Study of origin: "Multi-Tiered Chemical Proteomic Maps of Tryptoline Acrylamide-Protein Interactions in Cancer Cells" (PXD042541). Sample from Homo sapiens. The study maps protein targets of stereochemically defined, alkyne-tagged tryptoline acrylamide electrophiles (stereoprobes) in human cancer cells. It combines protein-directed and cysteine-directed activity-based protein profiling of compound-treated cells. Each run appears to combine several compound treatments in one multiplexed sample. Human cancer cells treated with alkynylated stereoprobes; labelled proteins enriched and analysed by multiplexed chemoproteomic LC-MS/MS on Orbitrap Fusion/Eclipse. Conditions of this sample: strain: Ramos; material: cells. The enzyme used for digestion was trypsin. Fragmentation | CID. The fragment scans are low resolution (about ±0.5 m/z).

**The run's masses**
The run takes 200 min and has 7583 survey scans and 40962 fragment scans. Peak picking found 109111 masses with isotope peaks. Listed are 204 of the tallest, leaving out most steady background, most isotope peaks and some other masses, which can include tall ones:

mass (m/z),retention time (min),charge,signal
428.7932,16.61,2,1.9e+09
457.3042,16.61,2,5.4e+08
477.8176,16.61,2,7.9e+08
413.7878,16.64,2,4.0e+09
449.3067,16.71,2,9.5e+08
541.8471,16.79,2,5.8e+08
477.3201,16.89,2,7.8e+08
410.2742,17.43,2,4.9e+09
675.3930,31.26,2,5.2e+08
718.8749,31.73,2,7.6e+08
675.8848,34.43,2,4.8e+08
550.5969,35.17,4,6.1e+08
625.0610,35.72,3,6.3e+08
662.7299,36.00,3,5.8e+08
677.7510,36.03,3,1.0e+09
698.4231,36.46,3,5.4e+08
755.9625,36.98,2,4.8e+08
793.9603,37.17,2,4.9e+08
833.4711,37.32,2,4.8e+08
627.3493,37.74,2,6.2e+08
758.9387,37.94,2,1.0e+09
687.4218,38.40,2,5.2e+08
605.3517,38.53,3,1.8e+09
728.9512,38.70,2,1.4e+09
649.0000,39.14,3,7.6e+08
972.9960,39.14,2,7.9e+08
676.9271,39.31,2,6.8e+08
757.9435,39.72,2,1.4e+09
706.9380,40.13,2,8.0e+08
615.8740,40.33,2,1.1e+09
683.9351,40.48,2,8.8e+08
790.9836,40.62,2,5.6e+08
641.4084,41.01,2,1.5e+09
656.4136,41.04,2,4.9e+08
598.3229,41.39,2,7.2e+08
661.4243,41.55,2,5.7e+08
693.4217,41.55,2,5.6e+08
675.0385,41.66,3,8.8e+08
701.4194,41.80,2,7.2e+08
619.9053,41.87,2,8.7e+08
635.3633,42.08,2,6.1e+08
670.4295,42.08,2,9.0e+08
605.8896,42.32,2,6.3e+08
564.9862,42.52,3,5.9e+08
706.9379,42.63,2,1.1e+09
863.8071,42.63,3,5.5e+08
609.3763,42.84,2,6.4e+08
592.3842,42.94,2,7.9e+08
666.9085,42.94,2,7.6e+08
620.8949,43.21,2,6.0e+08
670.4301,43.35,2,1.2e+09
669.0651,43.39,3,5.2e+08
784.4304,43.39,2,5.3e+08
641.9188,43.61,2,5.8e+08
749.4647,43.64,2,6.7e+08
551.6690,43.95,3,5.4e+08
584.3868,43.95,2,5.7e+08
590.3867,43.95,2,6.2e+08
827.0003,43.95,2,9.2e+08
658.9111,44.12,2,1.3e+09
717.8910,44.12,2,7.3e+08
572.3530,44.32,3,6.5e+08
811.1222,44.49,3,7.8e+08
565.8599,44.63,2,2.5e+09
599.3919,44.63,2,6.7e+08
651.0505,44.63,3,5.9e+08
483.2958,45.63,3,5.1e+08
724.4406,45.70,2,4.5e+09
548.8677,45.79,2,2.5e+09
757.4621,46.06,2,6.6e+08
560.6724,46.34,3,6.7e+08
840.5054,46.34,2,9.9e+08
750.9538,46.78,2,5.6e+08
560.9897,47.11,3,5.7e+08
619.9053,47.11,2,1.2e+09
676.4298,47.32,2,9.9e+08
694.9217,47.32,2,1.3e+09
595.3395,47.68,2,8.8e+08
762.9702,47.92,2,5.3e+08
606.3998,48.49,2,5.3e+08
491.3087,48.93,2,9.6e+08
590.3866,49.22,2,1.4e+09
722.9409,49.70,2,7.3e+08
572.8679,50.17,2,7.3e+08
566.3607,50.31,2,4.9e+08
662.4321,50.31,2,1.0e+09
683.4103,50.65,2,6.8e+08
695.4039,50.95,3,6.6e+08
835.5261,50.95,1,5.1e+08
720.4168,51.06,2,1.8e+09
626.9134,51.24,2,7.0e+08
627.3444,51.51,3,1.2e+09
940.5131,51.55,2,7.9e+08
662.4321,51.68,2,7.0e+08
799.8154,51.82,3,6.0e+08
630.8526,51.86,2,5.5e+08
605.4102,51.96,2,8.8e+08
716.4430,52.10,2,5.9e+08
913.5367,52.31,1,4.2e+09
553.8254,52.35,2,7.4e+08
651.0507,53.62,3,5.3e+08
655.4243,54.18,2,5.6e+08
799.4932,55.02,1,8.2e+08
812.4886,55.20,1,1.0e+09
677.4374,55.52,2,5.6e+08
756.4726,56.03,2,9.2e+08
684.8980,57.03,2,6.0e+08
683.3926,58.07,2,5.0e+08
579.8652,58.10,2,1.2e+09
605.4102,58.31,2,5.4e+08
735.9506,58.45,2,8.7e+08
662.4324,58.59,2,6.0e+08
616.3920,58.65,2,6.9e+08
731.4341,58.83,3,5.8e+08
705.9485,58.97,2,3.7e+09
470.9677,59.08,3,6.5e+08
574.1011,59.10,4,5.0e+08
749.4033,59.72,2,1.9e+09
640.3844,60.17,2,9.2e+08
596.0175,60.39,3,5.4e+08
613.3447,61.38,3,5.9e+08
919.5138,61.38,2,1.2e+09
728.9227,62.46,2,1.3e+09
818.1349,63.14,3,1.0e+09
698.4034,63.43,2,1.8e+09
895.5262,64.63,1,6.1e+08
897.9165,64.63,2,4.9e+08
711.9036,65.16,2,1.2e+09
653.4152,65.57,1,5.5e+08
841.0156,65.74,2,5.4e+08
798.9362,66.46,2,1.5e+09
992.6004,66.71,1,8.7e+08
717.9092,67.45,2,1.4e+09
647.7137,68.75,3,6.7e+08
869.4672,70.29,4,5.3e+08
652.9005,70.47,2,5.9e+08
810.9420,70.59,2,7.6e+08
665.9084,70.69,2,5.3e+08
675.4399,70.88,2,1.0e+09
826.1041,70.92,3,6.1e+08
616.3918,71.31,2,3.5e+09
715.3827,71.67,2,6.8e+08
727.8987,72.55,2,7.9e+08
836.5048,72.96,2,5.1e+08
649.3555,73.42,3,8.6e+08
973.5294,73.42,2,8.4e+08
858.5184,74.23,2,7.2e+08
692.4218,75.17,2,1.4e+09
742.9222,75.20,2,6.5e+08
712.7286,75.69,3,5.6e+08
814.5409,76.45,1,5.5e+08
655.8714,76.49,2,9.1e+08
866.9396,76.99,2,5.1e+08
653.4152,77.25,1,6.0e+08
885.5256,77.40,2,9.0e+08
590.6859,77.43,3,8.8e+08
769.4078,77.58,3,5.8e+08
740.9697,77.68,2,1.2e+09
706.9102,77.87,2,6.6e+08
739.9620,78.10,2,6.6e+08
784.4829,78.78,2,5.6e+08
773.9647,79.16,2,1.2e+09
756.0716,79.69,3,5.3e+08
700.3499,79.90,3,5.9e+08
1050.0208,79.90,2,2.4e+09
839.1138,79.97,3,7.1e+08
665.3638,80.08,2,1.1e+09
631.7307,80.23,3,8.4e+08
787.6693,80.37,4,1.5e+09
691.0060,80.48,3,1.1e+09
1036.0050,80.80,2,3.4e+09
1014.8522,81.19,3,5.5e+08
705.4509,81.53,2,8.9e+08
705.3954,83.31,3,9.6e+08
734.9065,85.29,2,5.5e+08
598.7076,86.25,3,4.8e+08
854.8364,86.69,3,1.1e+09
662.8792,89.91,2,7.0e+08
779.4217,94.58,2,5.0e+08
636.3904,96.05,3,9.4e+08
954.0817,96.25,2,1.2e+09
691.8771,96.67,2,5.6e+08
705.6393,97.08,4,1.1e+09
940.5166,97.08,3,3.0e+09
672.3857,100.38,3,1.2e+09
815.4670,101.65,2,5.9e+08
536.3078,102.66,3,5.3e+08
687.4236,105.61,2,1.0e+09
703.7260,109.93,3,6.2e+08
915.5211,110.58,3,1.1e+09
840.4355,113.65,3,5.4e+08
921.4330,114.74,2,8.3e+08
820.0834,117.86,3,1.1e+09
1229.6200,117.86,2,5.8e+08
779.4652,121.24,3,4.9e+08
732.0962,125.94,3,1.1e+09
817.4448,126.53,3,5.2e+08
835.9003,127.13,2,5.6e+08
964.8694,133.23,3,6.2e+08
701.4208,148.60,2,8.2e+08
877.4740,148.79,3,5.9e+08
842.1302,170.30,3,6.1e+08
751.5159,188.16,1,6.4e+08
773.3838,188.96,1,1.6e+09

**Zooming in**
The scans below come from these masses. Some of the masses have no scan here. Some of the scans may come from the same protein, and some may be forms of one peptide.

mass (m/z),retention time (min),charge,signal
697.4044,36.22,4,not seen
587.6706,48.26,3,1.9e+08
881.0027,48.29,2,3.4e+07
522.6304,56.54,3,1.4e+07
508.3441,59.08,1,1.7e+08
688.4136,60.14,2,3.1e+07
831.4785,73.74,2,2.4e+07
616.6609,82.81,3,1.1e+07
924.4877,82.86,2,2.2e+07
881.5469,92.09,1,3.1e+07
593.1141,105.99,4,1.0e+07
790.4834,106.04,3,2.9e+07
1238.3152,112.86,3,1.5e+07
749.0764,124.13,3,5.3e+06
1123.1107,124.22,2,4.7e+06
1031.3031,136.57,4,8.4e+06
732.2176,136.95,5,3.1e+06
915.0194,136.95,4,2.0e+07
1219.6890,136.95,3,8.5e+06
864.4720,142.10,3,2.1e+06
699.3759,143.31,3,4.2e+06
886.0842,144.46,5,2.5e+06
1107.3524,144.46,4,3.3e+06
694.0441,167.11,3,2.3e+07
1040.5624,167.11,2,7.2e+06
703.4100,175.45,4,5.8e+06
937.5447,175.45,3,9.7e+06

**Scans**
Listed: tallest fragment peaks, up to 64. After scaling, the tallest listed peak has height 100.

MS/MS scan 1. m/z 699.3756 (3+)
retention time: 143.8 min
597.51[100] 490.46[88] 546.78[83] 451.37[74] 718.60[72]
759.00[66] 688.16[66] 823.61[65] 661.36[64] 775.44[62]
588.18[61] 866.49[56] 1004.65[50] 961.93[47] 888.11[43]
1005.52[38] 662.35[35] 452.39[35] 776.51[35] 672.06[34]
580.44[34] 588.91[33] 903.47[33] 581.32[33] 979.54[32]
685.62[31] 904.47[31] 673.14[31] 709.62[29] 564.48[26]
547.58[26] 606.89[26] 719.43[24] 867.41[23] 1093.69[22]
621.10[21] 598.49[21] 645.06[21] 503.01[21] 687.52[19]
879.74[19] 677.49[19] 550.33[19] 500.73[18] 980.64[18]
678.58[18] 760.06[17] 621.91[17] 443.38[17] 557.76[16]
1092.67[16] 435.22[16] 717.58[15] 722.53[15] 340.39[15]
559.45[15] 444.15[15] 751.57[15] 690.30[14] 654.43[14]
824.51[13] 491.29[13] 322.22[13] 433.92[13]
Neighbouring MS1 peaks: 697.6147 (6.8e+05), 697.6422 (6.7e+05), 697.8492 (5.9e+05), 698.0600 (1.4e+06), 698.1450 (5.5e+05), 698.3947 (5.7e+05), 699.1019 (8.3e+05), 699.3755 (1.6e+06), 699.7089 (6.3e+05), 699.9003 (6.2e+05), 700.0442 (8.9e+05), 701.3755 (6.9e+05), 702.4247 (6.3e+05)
Labelled peaks:
mz,ion
322.22,y2 +FR
435.22,y3 +L
564.48,y4 +E
661.36,y5 +P
775.44,y6 +N
903.47,y7 +Q
1004.65,y8 +T
503.01,y8++
559.45,y9++ +L
751.57,b4
866.49,b5 +D
979.54,b6 +L
1092.67,b7 +L
546.78,b7++
597.51,b8++ +T
718.60,b10++ +QN
888.11,b13++ +PEL
961.93,b14++ +F
443.38,y7-H2O++
606.89,y10-H2O++
550.33,y9-H2O++ or b2-NH3
662.35,y5 iso1
776.51,y6 iso1
867.41,b5 iso1
980.64,b6 iso1
1005.52,y8 iso1
Top hit: [TMTpro]-M[Oxidation]DLADLLTQNPELFR
P(correct): 99%

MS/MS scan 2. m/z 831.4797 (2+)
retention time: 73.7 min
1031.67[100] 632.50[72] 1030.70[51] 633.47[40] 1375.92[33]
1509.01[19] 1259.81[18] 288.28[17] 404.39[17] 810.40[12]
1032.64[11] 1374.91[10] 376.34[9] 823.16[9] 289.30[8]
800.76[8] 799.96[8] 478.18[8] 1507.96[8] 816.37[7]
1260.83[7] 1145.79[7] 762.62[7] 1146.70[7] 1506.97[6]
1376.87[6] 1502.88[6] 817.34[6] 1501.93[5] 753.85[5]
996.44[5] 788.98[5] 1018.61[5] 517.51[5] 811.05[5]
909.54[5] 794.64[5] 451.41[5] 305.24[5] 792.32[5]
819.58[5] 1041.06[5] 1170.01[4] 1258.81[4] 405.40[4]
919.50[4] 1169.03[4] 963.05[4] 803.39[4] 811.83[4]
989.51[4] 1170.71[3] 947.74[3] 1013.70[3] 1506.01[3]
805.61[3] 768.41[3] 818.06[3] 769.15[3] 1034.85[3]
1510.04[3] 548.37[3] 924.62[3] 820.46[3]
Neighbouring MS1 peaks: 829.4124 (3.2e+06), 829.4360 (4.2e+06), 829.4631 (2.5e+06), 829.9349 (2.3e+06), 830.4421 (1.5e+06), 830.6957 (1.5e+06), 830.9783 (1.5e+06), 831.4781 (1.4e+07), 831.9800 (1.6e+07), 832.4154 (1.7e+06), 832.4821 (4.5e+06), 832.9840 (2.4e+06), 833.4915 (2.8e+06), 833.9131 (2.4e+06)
Labelled peaks:
mz,ion
288.28,y2 +LR
1030.70,y10
1145.79,y11 +D
1258.81,y12 +I
404.39,b1 +[TMTpro]-V
517.51,b2 +I
632.50,b3 +D
800.76,b5 +PA
1259.81,b10
1374.91,b11 +D
1013.70,y10-NH3
376.34,a1
405.40,b1 iso1
633.47,b3 iso1
1260.83,b10 iso1
Top hit: [TMTpro]-VIDPATATSVDLR
P(correct): 45%

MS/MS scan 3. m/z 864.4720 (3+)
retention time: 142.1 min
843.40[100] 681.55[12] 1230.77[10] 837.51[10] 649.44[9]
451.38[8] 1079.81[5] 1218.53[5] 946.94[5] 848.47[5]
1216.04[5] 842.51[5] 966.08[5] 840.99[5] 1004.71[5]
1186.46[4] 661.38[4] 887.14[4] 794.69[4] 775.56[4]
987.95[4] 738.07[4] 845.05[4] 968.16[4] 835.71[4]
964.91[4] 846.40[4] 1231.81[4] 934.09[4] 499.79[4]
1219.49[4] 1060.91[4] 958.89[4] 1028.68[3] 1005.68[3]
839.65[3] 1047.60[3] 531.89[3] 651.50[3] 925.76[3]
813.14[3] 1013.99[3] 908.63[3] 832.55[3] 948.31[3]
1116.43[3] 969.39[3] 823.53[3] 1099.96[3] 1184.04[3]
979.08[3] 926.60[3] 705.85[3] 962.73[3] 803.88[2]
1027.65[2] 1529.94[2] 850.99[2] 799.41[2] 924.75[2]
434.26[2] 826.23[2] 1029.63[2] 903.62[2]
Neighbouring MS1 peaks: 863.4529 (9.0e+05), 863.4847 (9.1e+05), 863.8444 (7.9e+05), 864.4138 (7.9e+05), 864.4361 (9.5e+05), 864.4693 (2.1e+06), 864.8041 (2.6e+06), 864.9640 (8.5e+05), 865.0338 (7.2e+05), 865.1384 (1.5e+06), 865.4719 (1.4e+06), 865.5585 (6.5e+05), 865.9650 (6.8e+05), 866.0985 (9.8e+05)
Against scan 1, this peptide measures about 495.29 Da heavier. The peaks in common include scan 1's y5, y6, y7 and y8. Shifted by that mass, divided by the ion's charge: scan 1's b7++ to 794.69 (b11++ here), b8++ to 845.05 (b12++ here).
Labelled peaks:
mz,ion
661.38,y5
775.56,y6 +N
903.62,y7 +Q
1004.71,y8 +T
1230.77,y10 +LL
1529.94,y13 +LAD
434.26,b1 +[TMTpro]-E
681.55,b9++
738.07,b10++ +L
794.69,b11++ +L
845.05,b12++ +T
1005.68,y8 iso1
1231.81,y10 iso1
Top hit: [TMTpro]-EPLRM[Oxidation]DLADLLTQNPELFR
P(correct): 90%

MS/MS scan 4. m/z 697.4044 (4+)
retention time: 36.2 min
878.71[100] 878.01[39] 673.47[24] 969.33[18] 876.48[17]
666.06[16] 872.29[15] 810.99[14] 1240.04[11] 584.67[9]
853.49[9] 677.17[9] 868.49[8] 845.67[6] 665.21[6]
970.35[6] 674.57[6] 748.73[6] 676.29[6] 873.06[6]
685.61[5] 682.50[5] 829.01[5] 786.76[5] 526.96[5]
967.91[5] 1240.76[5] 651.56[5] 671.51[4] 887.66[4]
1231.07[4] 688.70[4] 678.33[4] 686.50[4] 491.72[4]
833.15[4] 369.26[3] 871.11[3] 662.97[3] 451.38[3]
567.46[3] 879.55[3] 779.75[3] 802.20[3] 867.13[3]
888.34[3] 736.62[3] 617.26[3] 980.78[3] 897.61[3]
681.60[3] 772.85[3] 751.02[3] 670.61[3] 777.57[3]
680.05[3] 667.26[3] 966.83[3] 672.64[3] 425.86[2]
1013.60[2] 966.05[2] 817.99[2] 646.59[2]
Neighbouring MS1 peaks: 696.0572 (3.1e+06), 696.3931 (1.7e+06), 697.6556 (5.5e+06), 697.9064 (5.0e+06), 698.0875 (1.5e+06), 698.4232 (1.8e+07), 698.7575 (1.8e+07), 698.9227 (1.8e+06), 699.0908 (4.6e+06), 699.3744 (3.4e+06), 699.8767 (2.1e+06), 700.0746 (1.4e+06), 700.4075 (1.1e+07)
Labelled peaks:
mz,ion
673.47,y5
969.33,y14++
584.67,b5++
674.57,y5 iso1
Top hit: [TMTpro]-K[TMTpro]LSDDNTIGK[TMTpro]EEIQQR
P(correct): 55%

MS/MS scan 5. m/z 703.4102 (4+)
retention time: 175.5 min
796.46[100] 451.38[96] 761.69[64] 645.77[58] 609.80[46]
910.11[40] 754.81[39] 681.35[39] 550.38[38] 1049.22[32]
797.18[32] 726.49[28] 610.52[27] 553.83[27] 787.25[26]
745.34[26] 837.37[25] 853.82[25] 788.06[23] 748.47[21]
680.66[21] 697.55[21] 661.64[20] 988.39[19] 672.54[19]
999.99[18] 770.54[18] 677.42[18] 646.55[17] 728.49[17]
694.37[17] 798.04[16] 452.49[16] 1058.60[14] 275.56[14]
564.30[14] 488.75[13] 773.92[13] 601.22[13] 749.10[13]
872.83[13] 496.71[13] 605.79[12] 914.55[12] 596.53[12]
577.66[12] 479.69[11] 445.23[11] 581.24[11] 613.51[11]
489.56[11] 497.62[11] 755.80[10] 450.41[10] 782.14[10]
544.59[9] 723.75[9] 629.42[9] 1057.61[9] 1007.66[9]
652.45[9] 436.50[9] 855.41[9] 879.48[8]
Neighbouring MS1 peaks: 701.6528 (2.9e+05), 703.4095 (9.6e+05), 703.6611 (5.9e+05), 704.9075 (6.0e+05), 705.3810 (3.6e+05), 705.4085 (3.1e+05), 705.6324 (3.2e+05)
Labelled peaks:
mz,ion
451.38,y1 +K[TMTpro]
550.38,y2 +V
697.55,y3 +F
796.46,y4 +V
661.64,y9++
761.69,y11++ +AE
797.18,y12++ +A
645.77,b10++
681.35,b11++ +A
745.34,b12++ +E
910.11,b15++ +TDL
1057.61,b18++ +PVV
853.82,y13++ or b14++
452.49,y1 iso1
Top hit: [TMTpro]-ALEGTLSELAAETDLPVVFVK[TMTpro]
P(correct): 99%

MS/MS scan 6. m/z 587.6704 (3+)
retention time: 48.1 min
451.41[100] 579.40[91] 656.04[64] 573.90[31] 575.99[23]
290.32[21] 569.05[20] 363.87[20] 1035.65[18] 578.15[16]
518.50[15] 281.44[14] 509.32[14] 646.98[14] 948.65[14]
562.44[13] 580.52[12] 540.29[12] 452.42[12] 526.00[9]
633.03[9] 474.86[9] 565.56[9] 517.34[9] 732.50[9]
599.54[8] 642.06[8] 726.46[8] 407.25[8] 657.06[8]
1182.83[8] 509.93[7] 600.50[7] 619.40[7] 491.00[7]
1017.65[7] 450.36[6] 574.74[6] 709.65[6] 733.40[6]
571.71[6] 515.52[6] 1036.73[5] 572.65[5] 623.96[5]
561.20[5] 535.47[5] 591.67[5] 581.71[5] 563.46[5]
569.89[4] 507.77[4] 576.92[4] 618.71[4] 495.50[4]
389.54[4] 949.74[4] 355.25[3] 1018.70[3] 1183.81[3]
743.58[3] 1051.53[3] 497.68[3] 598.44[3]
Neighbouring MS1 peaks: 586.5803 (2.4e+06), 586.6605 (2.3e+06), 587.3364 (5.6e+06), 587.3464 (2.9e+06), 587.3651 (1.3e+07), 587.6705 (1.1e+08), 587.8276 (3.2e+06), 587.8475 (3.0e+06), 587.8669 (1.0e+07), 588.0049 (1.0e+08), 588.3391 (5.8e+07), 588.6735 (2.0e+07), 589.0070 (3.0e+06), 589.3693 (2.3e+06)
Labelled peaks:
mz,ion
451.41,y1 +K[TMTpro]
579.40,y2 +Q
726.46,y3 +F
363.87,y3++
407.25,y4++ +S
515.52,y6++ +SE
569.05,y12+++
619.40,b6
732.50,b7 +I
948.65,b9 +SE
474.86,b9++
1035.65,b10 +S
518.50,b10++
1182.83,b11 +F
656.04,b12++ +Q
562.44,y2-NH3
1017.65,b10-H2O
509.32,b10-H2O++
646.98,b12-H2O++
290.32,y2++ or b3-H2O
452.42,y1 iso1
563.46,y2-NH3 iso1
580.52,y2 iso1
949.74,b9 iso1
1018.70,b10-H2O iso1
1036.73,b10 iso1
1183.81,b11 iso1
Top hit: GIHPTIISESFQK[TMTpro]
P(correct): 99%

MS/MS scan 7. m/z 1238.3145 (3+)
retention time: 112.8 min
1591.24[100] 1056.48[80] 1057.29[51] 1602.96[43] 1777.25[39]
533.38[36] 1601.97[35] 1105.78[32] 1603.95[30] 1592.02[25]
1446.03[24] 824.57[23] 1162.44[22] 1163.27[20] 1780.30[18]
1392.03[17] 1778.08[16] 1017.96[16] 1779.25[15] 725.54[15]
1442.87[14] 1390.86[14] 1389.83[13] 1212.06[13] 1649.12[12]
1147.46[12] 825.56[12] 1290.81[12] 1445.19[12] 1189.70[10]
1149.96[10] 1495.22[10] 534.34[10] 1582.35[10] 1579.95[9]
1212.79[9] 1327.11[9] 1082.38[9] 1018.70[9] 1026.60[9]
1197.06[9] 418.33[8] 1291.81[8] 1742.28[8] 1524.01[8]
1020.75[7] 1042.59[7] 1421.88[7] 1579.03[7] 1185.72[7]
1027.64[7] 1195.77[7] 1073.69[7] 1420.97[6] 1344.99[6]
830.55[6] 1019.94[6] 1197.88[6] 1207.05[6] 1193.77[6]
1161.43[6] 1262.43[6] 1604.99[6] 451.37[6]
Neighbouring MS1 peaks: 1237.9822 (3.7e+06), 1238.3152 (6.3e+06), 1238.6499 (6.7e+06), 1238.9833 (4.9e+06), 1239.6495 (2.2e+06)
Labelled peaks:
mz,ion
451.37,y1 +K[TMTpro]
725.54,y4 +GGC[Carbamidomethyl]
824.57,y5 +V
1026.60,y7 +SD
1189.70,y8 +Y
1290.81,y9 +T
1389.83,y10 +V
1601.97,y12 +PD
1017.96,y13++ +K[TMTpro]
1082.38,y14++ +E
1392.03,y19++
1591.24,y23++
418.33,b1 +[TMTpro]-I
533.38,b2 +D
830.55,b5 +PTV
1193.77,b8 +TMM
1421.88,b10 +Q[Deamidated]V
1056.48,b13++ +EEK[TMTpro]
1212.06,b16++ +PDV
1445.19,b20++
1495.22,b21++ +V
534.34,b2 iso1
825.56,y5 iso1
1027.64,y7 iso1
1291.81,y9 iso1
1390.86,y10 iso1
1602.96,y12 iso1
Top hit: [TMTpro]-IDPTVTMMQ[Deamidated]VEEK[TMTpro]PDVTYSDVGGC[Carbamidomethyl]K[TMTpro]
P(correct): 45%
Also possible: [TMTpro]-IDPTVTMMQVEEK[TMTpro]PDVTYSDVGGC[Carbamidomethyl]K[TMTpro] via the M+1 peak [35%]
Deamidation and a 13C precursor both add about 1 Da.

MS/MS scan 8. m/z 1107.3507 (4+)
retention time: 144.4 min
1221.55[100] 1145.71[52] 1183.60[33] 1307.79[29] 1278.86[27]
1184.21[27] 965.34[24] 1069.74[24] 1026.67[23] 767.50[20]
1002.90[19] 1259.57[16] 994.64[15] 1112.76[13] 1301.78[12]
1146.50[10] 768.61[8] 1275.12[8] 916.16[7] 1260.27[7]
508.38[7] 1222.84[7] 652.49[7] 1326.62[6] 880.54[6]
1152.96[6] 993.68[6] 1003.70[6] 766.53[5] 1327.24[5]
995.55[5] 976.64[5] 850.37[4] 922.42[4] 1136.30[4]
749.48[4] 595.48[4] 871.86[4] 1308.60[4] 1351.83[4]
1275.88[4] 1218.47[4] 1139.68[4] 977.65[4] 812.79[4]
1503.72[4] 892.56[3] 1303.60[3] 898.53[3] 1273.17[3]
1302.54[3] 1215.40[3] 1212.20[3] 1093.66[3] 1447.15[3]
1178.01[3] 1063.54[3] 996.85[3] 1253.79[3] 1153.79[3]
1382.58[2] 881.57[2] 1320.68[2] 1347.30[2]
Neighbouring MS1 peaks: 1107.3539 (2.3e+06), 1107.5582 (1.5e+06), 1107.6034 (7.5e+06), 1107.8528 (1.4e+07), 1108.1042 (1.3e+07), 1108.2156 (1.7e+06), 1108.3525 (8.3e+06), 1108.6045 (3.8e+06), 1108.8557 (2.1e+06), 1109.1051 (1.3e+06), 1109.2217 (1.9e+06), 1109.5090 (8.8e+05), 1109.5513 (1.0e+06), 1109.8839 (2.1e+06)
Labelled peaks:
mz,ion
508.38,y2 +GK[TMTpro]
595.48,y3 +S
652.49,y4 +G
766.53,y5 +N
993.68,y7 +NL
1221.55,y9 +EV
965.34,b22+++
1002.90,b23+++ +L
1026.67,b24+++ +A
1069.74,b25+++ +E
1145.71,b27+++ +EV
1183.60,b28+++ +N
749.48,y5-NH3
Top hit: [TMTpro]-TIGTK[TMTpro]PVAHIDQFTADMLGSAELAEEVNLNGSGK[TMTpro]
P(correct): 99%

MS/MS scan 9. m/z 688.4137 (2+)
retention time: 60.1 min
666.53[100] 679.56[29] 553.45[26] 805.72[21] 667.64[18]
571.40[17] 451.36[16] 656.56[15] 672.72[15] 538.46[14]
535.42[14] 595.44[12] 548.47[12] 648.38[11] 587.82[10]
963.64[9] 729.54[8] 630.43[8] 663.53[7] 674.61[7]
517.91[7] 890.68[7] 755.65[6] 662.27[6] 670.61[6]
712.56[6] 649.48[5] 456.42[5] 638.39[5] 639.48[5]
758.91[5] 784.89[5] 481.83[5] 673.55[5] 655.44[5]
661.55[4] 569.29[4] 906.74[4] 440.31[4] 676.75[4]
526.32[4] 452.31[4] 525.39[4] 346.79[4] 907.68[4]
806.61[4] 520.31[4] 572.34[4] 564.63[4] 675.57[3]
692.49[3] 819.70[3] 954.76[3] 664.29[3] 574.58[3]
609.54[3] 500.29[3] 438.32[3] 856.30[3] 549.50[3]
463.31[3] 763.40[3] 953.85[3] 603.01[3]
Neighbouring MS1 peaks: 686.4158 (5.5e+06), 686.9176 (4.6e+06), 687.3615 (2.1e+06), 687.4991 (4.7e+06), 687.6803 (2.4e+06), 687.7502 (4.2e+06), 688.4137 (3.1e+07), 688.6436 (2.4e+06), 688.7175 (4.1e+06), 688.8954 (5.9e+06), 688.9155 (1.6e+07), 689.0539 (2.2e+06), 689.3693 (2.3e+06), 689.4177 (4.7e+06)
Labelled peaks: no assignments
Top hit: not identified

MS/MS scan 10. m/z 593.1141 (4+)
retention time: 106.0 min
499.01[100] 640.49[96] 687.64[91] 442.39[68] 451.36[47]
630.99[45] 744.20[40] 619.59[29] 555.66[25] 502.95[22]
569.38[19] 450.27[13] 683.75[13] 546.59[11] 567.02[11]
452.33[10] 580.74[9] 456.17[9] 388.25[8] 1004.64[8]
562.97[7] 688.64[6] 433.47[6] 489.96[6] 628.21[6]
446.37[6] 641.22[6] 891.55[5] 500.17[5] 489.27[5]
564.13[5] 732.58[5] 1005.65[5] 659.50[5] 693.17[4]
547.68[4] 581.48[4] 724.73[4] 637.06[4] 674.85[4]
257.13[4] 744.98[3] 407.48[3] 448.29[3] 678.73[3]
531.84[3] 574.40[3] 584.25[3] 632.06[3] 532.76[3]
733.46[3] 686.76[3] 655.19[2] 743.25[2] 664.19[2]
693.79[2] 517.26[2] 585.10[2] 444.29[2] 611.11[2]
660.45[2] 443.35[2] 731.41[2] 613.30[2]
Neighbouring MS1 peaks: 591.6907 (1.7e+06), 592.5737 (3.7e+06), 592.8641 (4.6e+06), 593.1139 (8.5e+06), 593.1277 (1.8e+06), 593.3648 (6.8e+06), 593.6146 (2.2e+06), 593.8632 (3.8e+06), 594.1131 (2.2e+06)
Labelled peaks:
mz,ion
451.36,y1 +K[TMTpro]
442.39,y2++ +K[TMTpro]
499.01,y3++ +L
555.66,y4++ +L
619.59,y5++ +Q
683.75,y6++ +Q
456.17,y6+++
891.55,b5
1004.64,b6 +I
502.95,b6++
567.02,b7++ +Q
630.99,b8++ +Q
687.64,b9++ +L
744.20,b10++ +L
452.33,y1 iso1
1005.65,b6 iso1
Top hit: [TMTpro]-QVEDDIQQLLK[TMTpro]K[TMTpro]
P(correct): 99%

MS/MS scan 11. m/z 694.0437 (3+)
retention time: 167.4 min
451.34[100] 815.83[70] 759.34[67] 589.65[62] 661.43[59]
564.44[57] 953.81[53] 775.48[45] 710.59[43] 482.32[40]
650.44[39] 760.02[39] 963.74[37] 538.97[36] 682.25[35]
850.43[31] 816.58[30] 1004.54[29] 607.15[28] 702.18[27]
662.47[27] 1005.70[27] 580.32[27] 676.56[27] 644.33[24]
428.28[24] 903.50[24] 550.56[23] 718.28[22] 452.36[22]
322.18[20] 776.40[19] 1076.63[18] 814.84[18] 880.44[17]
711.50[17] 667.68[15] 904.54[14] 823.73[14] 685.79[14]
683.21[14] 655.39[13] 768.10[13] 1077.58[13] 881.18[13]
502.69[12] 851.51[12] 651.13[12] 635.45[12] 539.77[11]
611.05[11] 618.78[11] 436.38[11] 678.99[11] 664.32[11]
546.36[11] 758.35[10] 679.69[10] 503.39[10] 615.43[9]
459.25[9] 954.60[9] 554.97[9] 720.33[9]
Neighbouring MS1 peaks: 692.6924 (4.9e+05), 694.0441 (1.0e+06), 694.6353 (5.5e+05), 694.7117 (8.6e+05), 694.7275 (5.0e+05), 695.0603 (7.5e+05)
Against scan 1, the neutral mass is about 16.00 Da lighter. The peaks in common include scan 1's y2, y4, y5, y6, y7 and y8. Moved by the same mass, divided by the ion's charge: that scan's b5 to 850.43, b7 to 1076.63, b7++ to 538.97, b8++ to 589.65, b10++ to 710.59.
Labelled peaks:
mz,ion
322.18,y2 +FR
564.44,y4 +EL
661.43,y5 +P
775.48,y6 +N
903.50,y7 +Q
1004.54,y8 +T
436.38,b1 +[TMTpro]-M
850.43,b5
1076.63,b7 +LL
538.97,b7++
589.65,b8++ +T
710.59,b10++ +QN
759.34,b11++ +P
953.81,b14++ +ELF
546.36,y4-H2O
662.47,y5 iso1
776.40,y6 iso1
851.51,b5 iso1
904.54,y7 iso1
1077.58,b7 iso1
Top hit: [TMTpro]-MDLADLLTQNPELFR
P(correct): 99%

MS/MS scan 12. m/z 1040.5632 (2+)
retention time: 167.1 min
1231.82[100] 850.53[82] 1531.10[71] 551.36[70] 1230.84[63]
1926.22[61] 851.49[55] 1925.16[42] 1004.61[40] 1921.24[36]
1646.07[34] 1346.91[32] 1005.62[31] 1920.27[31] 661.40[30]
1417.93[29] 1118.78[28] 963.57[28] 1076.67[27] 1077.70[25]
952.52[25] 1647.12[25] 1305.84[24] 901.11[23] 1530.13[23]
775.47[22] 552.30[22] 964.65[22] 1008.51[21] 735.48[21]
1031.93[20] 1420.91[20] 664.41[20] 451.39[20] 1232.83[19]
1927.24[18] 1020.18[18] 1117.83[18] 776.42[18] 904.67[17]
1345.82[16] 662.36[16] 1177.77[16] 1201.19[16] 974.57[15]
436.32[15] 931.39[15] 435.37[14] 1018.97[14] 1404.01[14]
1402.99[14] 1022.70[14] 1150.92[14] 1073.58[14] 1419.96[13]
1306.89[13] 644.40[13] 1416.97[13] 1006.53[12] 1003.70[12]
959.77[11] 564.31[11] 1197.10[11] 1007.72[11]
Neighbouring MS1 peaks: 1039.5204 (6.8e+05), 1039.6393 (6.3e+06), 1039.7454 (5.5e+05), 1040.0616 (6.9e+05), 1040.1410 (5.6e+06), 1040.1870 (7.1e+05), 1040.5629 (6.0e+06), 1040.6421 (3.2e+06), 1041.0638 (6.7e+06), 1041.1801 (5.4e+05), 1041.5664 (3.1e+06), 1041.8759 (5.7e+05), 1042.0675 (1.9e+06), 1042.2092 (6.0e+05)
The same neutral mass as scan 11, in a different charge state and at about the same time. Shared peaks include scan 11's b1, b5, b7, y4, y5, y6 and y8.
Labelled peaks:
mz,ion
435.37,y3 +LFR
564.31,y4 +E
661.40,y5 +P
775.47,y6 +N
1004.61,y8 +TQ
1117.83,y9 +L
1230.84,y10 +L
1345.82,y11 +D
1416.97,y12 +A
436.32,b1 +[TMTpro]-M
551.36,b2 +D
664.41,b3 +L
735.48,b4 +A
850.53,b5 +D
963.57,b6 +L
1076.67,b7 +L
1177.77,b8 +T
1305.84,b9 +Q
1419.96,b10 +N
1646.07,b12 +PE
644.40,y5-NH3
1031.93,precursor-H2O++
552.30,b2 iso1
662.36,y5 iso1
851.49,b5 iso1
964.65,b6 iso1
1005.62,y8 iso1
1306.89,b9 iso1
1647.12,b12 iso1
Top hit: [TMTpro]-MDLADLLTQNPELFR
P(correct): 99%

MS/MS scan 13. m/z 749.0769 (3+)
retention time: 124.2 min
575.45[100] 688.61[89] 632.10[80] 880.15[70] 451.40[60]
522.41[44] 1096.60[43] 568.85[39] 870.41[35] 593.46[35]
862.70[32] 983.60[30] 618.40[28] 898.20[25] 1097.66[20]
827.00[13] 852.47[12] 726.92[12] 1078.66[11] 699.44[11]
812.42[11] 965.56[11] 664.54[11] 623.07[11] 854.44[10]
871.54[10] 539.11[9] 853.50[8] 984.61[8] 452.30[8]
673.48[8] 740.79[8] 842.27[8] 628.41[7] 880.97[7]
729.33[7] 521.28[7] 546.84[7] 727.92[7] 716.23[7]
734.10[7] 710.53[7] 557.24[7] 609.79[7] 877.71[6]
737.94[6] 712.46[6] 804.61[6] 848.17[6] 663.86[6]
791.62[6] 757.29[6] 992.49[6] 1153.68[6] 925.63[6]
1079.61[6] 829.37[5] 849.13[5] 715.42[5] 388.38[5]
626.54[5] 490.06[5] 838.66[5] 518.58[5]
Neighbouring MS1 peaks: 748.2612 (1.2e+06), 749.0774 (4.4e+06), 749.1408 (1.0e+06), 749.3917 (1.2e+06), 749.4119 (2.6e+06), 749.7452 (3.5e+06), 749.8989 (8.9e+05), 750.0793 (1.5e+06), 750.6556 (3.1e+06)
Labelled peaks:
mz,ion
451.40,y1 +K[TMTpro]
522.41,y2 +A
593.46,y3 +A
664.54,y4 +A
546.84,y10++
632.10,y12++ +IG
688.61,y13++ +I
757.29,b6
870.41,b7 +I
983.60,b8 +I
1096.60,b9 +I
1153.68,b10 +G
791.62,b16++
827.00,b17++ +A
862.70,b18++ +A
898.20,b19++ +A
623.07,y12-H2O++
852.47,b7-H2O
965.56,b8-H2O
1078.66,b9-H2O
729.33,a6
575.45,y11++ or y3-H2O
452.30,y1 iso1
853.50,b7-H2O iso1
871.54,b7 iso1
984.61,b8 iso1
1097.66,b9 iso1
Top hit: SYDYDLIIIGGGSGGLAAAK[TMTpro]
P(correct): 99%

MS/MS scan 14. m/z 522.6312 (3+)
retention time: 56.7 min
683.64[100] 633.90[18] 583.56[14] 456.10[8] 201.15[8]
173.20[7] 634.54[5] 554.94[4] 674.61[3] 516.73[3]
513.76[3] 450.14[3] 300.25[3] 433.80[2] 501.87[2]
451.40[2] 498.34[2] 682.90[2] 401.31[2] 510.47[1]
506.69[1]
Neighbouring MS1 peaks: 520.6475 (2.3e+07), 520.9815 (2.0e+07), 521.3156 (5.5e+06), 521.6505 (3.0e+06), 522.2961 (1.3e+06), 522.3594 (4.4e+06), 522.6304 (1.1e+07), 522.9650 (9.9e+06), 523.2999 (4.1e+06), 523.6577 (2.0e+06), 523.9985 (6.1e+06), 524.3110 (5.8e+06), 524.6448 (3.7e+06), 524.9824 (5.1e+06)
Labelled peaks:
mz,ion
451.40,y1 +K[TMTpro]
433.80,y4++ +MFH
498.34,y5++ +E
554.94,y6++ +I
583.56,y7++ +G
633.90,y8++ +T
683.64,y9++ +V
456.10,y9+++
201.15,b2 +TV
300.25,b3 +V
401.31,b4 +T
674.61,y9-H2O++
173.20,a2
516.73,precursor-H2O+++
Top hit: TVVTGIEMFHK[TMTpro]
P(correct): 99%

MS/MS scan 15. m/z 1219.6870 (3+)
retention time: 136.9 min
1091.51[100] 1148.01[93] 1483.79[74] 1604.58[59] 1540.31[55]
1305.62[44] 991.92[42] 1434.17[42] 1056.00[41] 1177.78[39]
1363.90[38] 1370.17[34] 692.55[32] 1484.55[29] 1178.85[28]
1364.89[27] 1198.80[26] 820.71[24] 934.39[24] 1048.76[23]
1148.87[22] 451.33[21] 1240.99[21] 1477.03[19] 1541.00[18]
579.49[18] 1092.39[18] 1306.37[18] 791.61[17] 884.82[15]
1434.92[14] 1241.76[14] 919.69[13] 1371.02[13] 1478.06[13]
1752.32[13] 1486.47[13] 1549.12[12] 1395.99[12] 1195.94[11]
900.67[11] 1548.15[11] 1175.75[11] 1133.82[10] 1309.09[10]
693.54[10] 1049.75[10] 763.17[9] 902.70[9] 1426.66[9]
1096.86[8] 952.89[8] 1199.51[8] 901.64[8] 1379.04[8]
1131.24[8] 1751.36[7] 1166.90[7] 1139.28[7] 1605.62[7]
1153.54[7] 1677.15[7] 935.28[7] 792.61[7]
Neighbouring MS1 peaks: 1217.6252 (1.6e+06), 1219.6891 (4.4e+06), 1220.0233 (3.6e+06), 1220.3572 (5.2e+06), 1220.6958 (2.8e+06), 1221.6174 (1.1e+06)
Labelled peaks:
mz,ion
451.33,y1 +K[TMTpro]
579.49,y2 +Q
692.55,y3 +L
791.61,y4 +V
919.69,y5 +Q
1048.76,y6 +E
1177.78,y7 +E
1363.90,y8 +W
1477.03,y9 +L
900.67,b2 +[TMTpro]-YK[TMTpro]
1096.86,b4 +PV
1195.94,b5 +V
1309.09,b6 +L
763.17,b8++ +TD
820.71,b9++ +D
884.82,b10++ +Q
934.39,b11++ +V
991.92,b12++ +D
1056.00,b13++ +Q
1091.51,b14++ +A
1148.01,b15++ +L
1240.99,b16++ +W
1305.62,b17++ +E
1370.17,b18++ +E
1434.17,b19++ +Q
1483.79,b20++ +V
1540.31,b21++ +L
902.70,y5-NH3
693.54,y3 iso1
792.61,y4 iso1
1049.75,y6 iso1
1364.89,y8 iso1
1478.06,y9 iso1
Top hit: [TMTpro]-YK[TMTpro]PVVLTDDQVDQALWEEQVLQK[TMTpro]
P(correct): 99%

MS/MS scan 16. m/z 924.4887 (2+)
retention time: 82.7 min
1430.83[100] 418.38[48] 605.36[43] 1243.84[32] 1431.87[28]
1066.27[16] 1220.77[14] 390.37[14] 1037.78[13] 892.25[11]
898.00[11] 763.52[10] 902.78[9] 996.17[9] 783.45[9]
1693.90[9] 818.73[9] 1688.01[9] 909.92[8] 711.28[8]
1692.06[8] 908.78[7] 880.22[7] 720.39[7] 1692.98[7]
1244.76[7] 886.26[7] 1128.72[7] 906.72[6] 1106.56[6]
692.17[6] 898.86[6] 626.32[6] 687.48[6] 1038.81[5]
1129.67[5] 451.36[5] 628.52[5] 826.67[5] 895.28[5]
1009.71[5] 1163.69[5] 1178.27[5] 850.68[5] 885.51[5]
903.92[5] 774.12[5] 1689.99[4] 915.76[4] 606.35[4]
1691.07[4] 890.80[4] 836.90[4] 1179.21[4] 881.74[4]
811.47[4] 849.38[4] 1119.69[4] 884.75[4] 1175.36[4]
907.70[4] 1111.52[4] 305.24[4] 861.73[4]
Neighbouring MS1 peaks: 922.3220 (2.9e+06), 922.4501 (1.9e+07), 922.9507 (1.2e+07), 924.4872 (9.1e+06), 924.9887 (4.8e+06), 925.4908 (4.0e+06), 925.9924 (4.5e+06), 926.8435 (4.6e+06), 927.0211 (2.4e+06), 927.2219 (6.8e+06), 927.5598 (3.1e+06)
Labelled peaks:
mz,ion
605.36,y6
720.39,y7 +D
849.38,y8 +E
1106.56,y10 +WA
1163.69,y11 +G
1220.77,y12 +G
1430.83,y14 +PL
418.38,b1 +[TMTpro]-L
628.52,b3 +PL
1128.72,b8
1243.84,b9 +D
390.37,a1
915.76,precursor-H2O++
606.35,y6 iso1
1129.67,b8 iso1
1244.76,b9 iso1
1431.87,y14 iso1
Top hit: [TMTpro]-LPLGGWAEDGQSASR
P(correct): 99%

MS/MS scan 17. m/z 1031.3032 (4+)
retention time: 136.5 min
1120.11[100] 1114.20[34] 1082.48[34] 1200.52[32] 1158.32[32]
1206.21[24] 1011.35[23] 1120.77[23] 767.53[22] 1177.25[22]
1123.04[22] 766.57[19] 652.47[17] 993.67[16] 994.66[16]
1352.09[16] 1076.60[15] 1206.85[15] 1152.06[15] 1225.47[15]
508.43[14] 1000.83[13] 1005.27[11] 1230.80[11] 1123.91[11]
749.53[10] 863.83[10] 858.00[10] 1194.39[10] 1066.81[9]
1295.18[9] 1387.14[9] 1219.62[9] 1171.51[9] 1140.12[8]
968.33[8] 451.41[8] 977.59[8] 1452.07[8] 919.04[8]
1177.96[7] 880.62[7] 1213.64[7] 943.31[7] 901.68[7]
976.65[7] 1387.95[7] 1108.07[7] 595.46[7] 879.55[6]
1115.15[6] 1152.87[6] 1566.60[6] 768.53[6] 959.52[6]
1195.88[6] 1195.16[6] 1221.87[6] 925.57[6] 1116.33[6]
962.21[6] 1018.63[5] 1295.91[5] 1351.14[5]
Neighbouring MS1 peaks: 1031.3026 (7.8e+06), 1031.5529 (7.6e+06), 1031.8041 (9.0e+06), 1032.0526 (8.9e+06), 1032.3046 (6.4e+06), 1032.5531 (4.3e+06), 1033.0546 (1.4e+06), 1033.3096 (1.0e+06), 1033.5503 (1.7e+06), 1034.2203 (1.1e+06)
Against scan 8, this peptide measures about 304.19 Da lighter. Shared peaks include that scan's y2, y3, y4, y5 and y7. Moved by the same mass, divided by the ion's charge: that scan's b22+++ to 863.83.
Labelled peaks:
mz,ion
451.41,y1 +K[TMTpro]
508.43,y2 +G
595.46,y3 +S
652.47,y4 +G
766.57,y5 +N
879.55,y6 +L
993.67,y7 +N
943.31,b15++
1000.83,b16++ +D
1123.04,b18++ +ML
863.83,b22+++
1387.14,b24++ +LA
749.53,y5-NH3
976.65,y7-NH3
Top hit: TIGTK[TMTpro]PVAHIDQFTADMLGSAELAEEVNLNGSGK[TMTpro]
P(correct): 90%

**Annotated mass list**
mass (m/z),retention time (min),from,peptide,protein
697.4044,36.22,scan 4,[TMTpro]-K[TMTpro]LSDDNTIGK[TMTpro]EEIQQR (uncertain),"SPTAN1, if the peptide is right"
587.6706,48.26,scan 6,GIHPTIISESFQK[TMTpro],CCT4
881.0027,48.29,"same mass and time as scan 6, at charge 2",GIHPTIISESFQK[TMTpro],CCT4
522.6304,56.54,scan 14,TVVTGIEMFHK[TMTpro],TUFM
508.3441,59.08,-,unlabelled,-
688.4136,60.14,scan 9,unlabelled,-
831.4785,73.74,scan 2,[TMTpro]-VIDPATATSVDLR (only a guess),"CCT4, if the peptide is right"
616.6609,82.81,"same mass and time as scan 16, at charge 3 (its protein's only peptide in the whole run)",[TMTpro]-LPLGGWAEDGQSASR,ATG9A (rests on one peptide)
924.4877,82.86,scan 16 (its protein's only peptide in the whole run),[TMTpro]-LPLGGWAEDGQSASR,ATG9A (rests on one peptide)
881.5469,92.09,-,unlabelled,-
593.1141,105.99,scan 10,[TMTpro]-QVEDDIQQLLK[TMTpro]K[TMTpro],PSMC2
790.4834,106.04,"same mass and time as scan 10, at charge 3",[TMTpro]-QVEDDIQQLLK[TMTpro]K[TMTpro],PSMC2
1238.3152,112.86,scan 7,[TMTpro]-IDPTVTMMQ[Deamidated]VEEK[TMTpro]PDVTYSDVGGC[Carbamidomethyl]K[TMTpro] (uncertain),PSMC2
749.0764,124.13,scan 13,SYDYDLIIIGGGSGGLAAAK[TMTpro],TXNRD1
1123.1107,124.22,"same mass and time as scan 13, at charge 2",SYDYDLIIIGGGSGGLAAAK[TMTpro],TXNRD1
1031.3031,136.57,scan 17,TIGTK[TMTpro]PVAHIDQFTADMLGSAELAEEVNLNGSGK[TMTpro],CCT4
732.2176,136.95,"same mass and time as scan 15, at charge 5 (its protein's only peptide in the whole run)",[TMTpro]-YK[TMTpro]PVVLTDDQVDQALWEEQVLQK[TMTpro],TIMM29 (rests on one peptide)
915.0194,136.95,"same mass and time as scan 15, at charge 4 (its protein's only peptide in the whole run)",[TMTpro]-YK[TMTpro]PVVLTDDQVDQALWEEQVLQK[TMTpro],TIMM29 (rests on one peptide)
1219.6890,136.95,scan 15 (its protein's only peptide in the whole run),[TMTpro]-YK[TMTpro]PVVLTDDQVDQALWEEQVLQK[TMTpro],TIMM29 (rests on one peptide)
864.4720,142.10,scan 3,[TMTpro]-EPLRM[Oxidation]DLADLLTQNPELFR,UBE2L6
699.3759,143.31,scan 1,[TMTpro]-M[Oxidation]DLADLLTQNPELFR,UBE2L6
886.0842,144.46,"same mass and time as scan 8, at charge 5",[TMTpro]-TIGTK[TMTpro]PVAHIDQFTADMLGSAELAEEVNLNGSGK[TMTpro],CCT4
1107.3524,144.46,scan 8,[TMTpro]-TIGTK[TMTpro]PVAHIDQFTADMLGSAELAEEVNLNGSGK[TMTpro],CCT4
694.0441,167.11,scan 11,[TMTpro]-MDLADLLTQNPELFR,UBE2L6
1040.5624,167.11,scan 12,[TMTpro]-MDLADLLTQNPELFR,UBE2L6
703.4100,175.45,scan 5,[TMTpro]-ALEGTLSELAAETDLPVVFVK[TMTpro],TXNRD1
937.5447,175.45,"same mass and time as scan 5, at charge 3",[TMTpro]-ALEGTLSELAAETDLPVVFVK[TMTpro],TXNRD1

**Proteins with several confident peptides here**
- Scans 1, 3, 11 and 12: 2 peptides of Ubiquitin/ISG15-conjugating enzyme E2 L6 (UBE2L6, O14933). These scans cover residues 119-137 of its 153 residues.
- Scans 5 and 13: 2 peptides of Thioredoxin reductase 1, cytoplasmic (TXNRD1, Q16881). These scans cover residues 106-126 and 160-179 of its 649 residues.
- Scans 6, 8 and 17: 2 peptides of T-complex protein 1 subunit delta (CCT4, P50991). These scans cover residues 127-139 and 339-372 of its 539 residues. Scan 2 may belong here too.
- Scans 7 and 10: 2 peptides of 26S proteasome regulatory subunit 7 (PSMC2, P35998). These scans cover residues 47-58 and 157-181 of its 433 residues.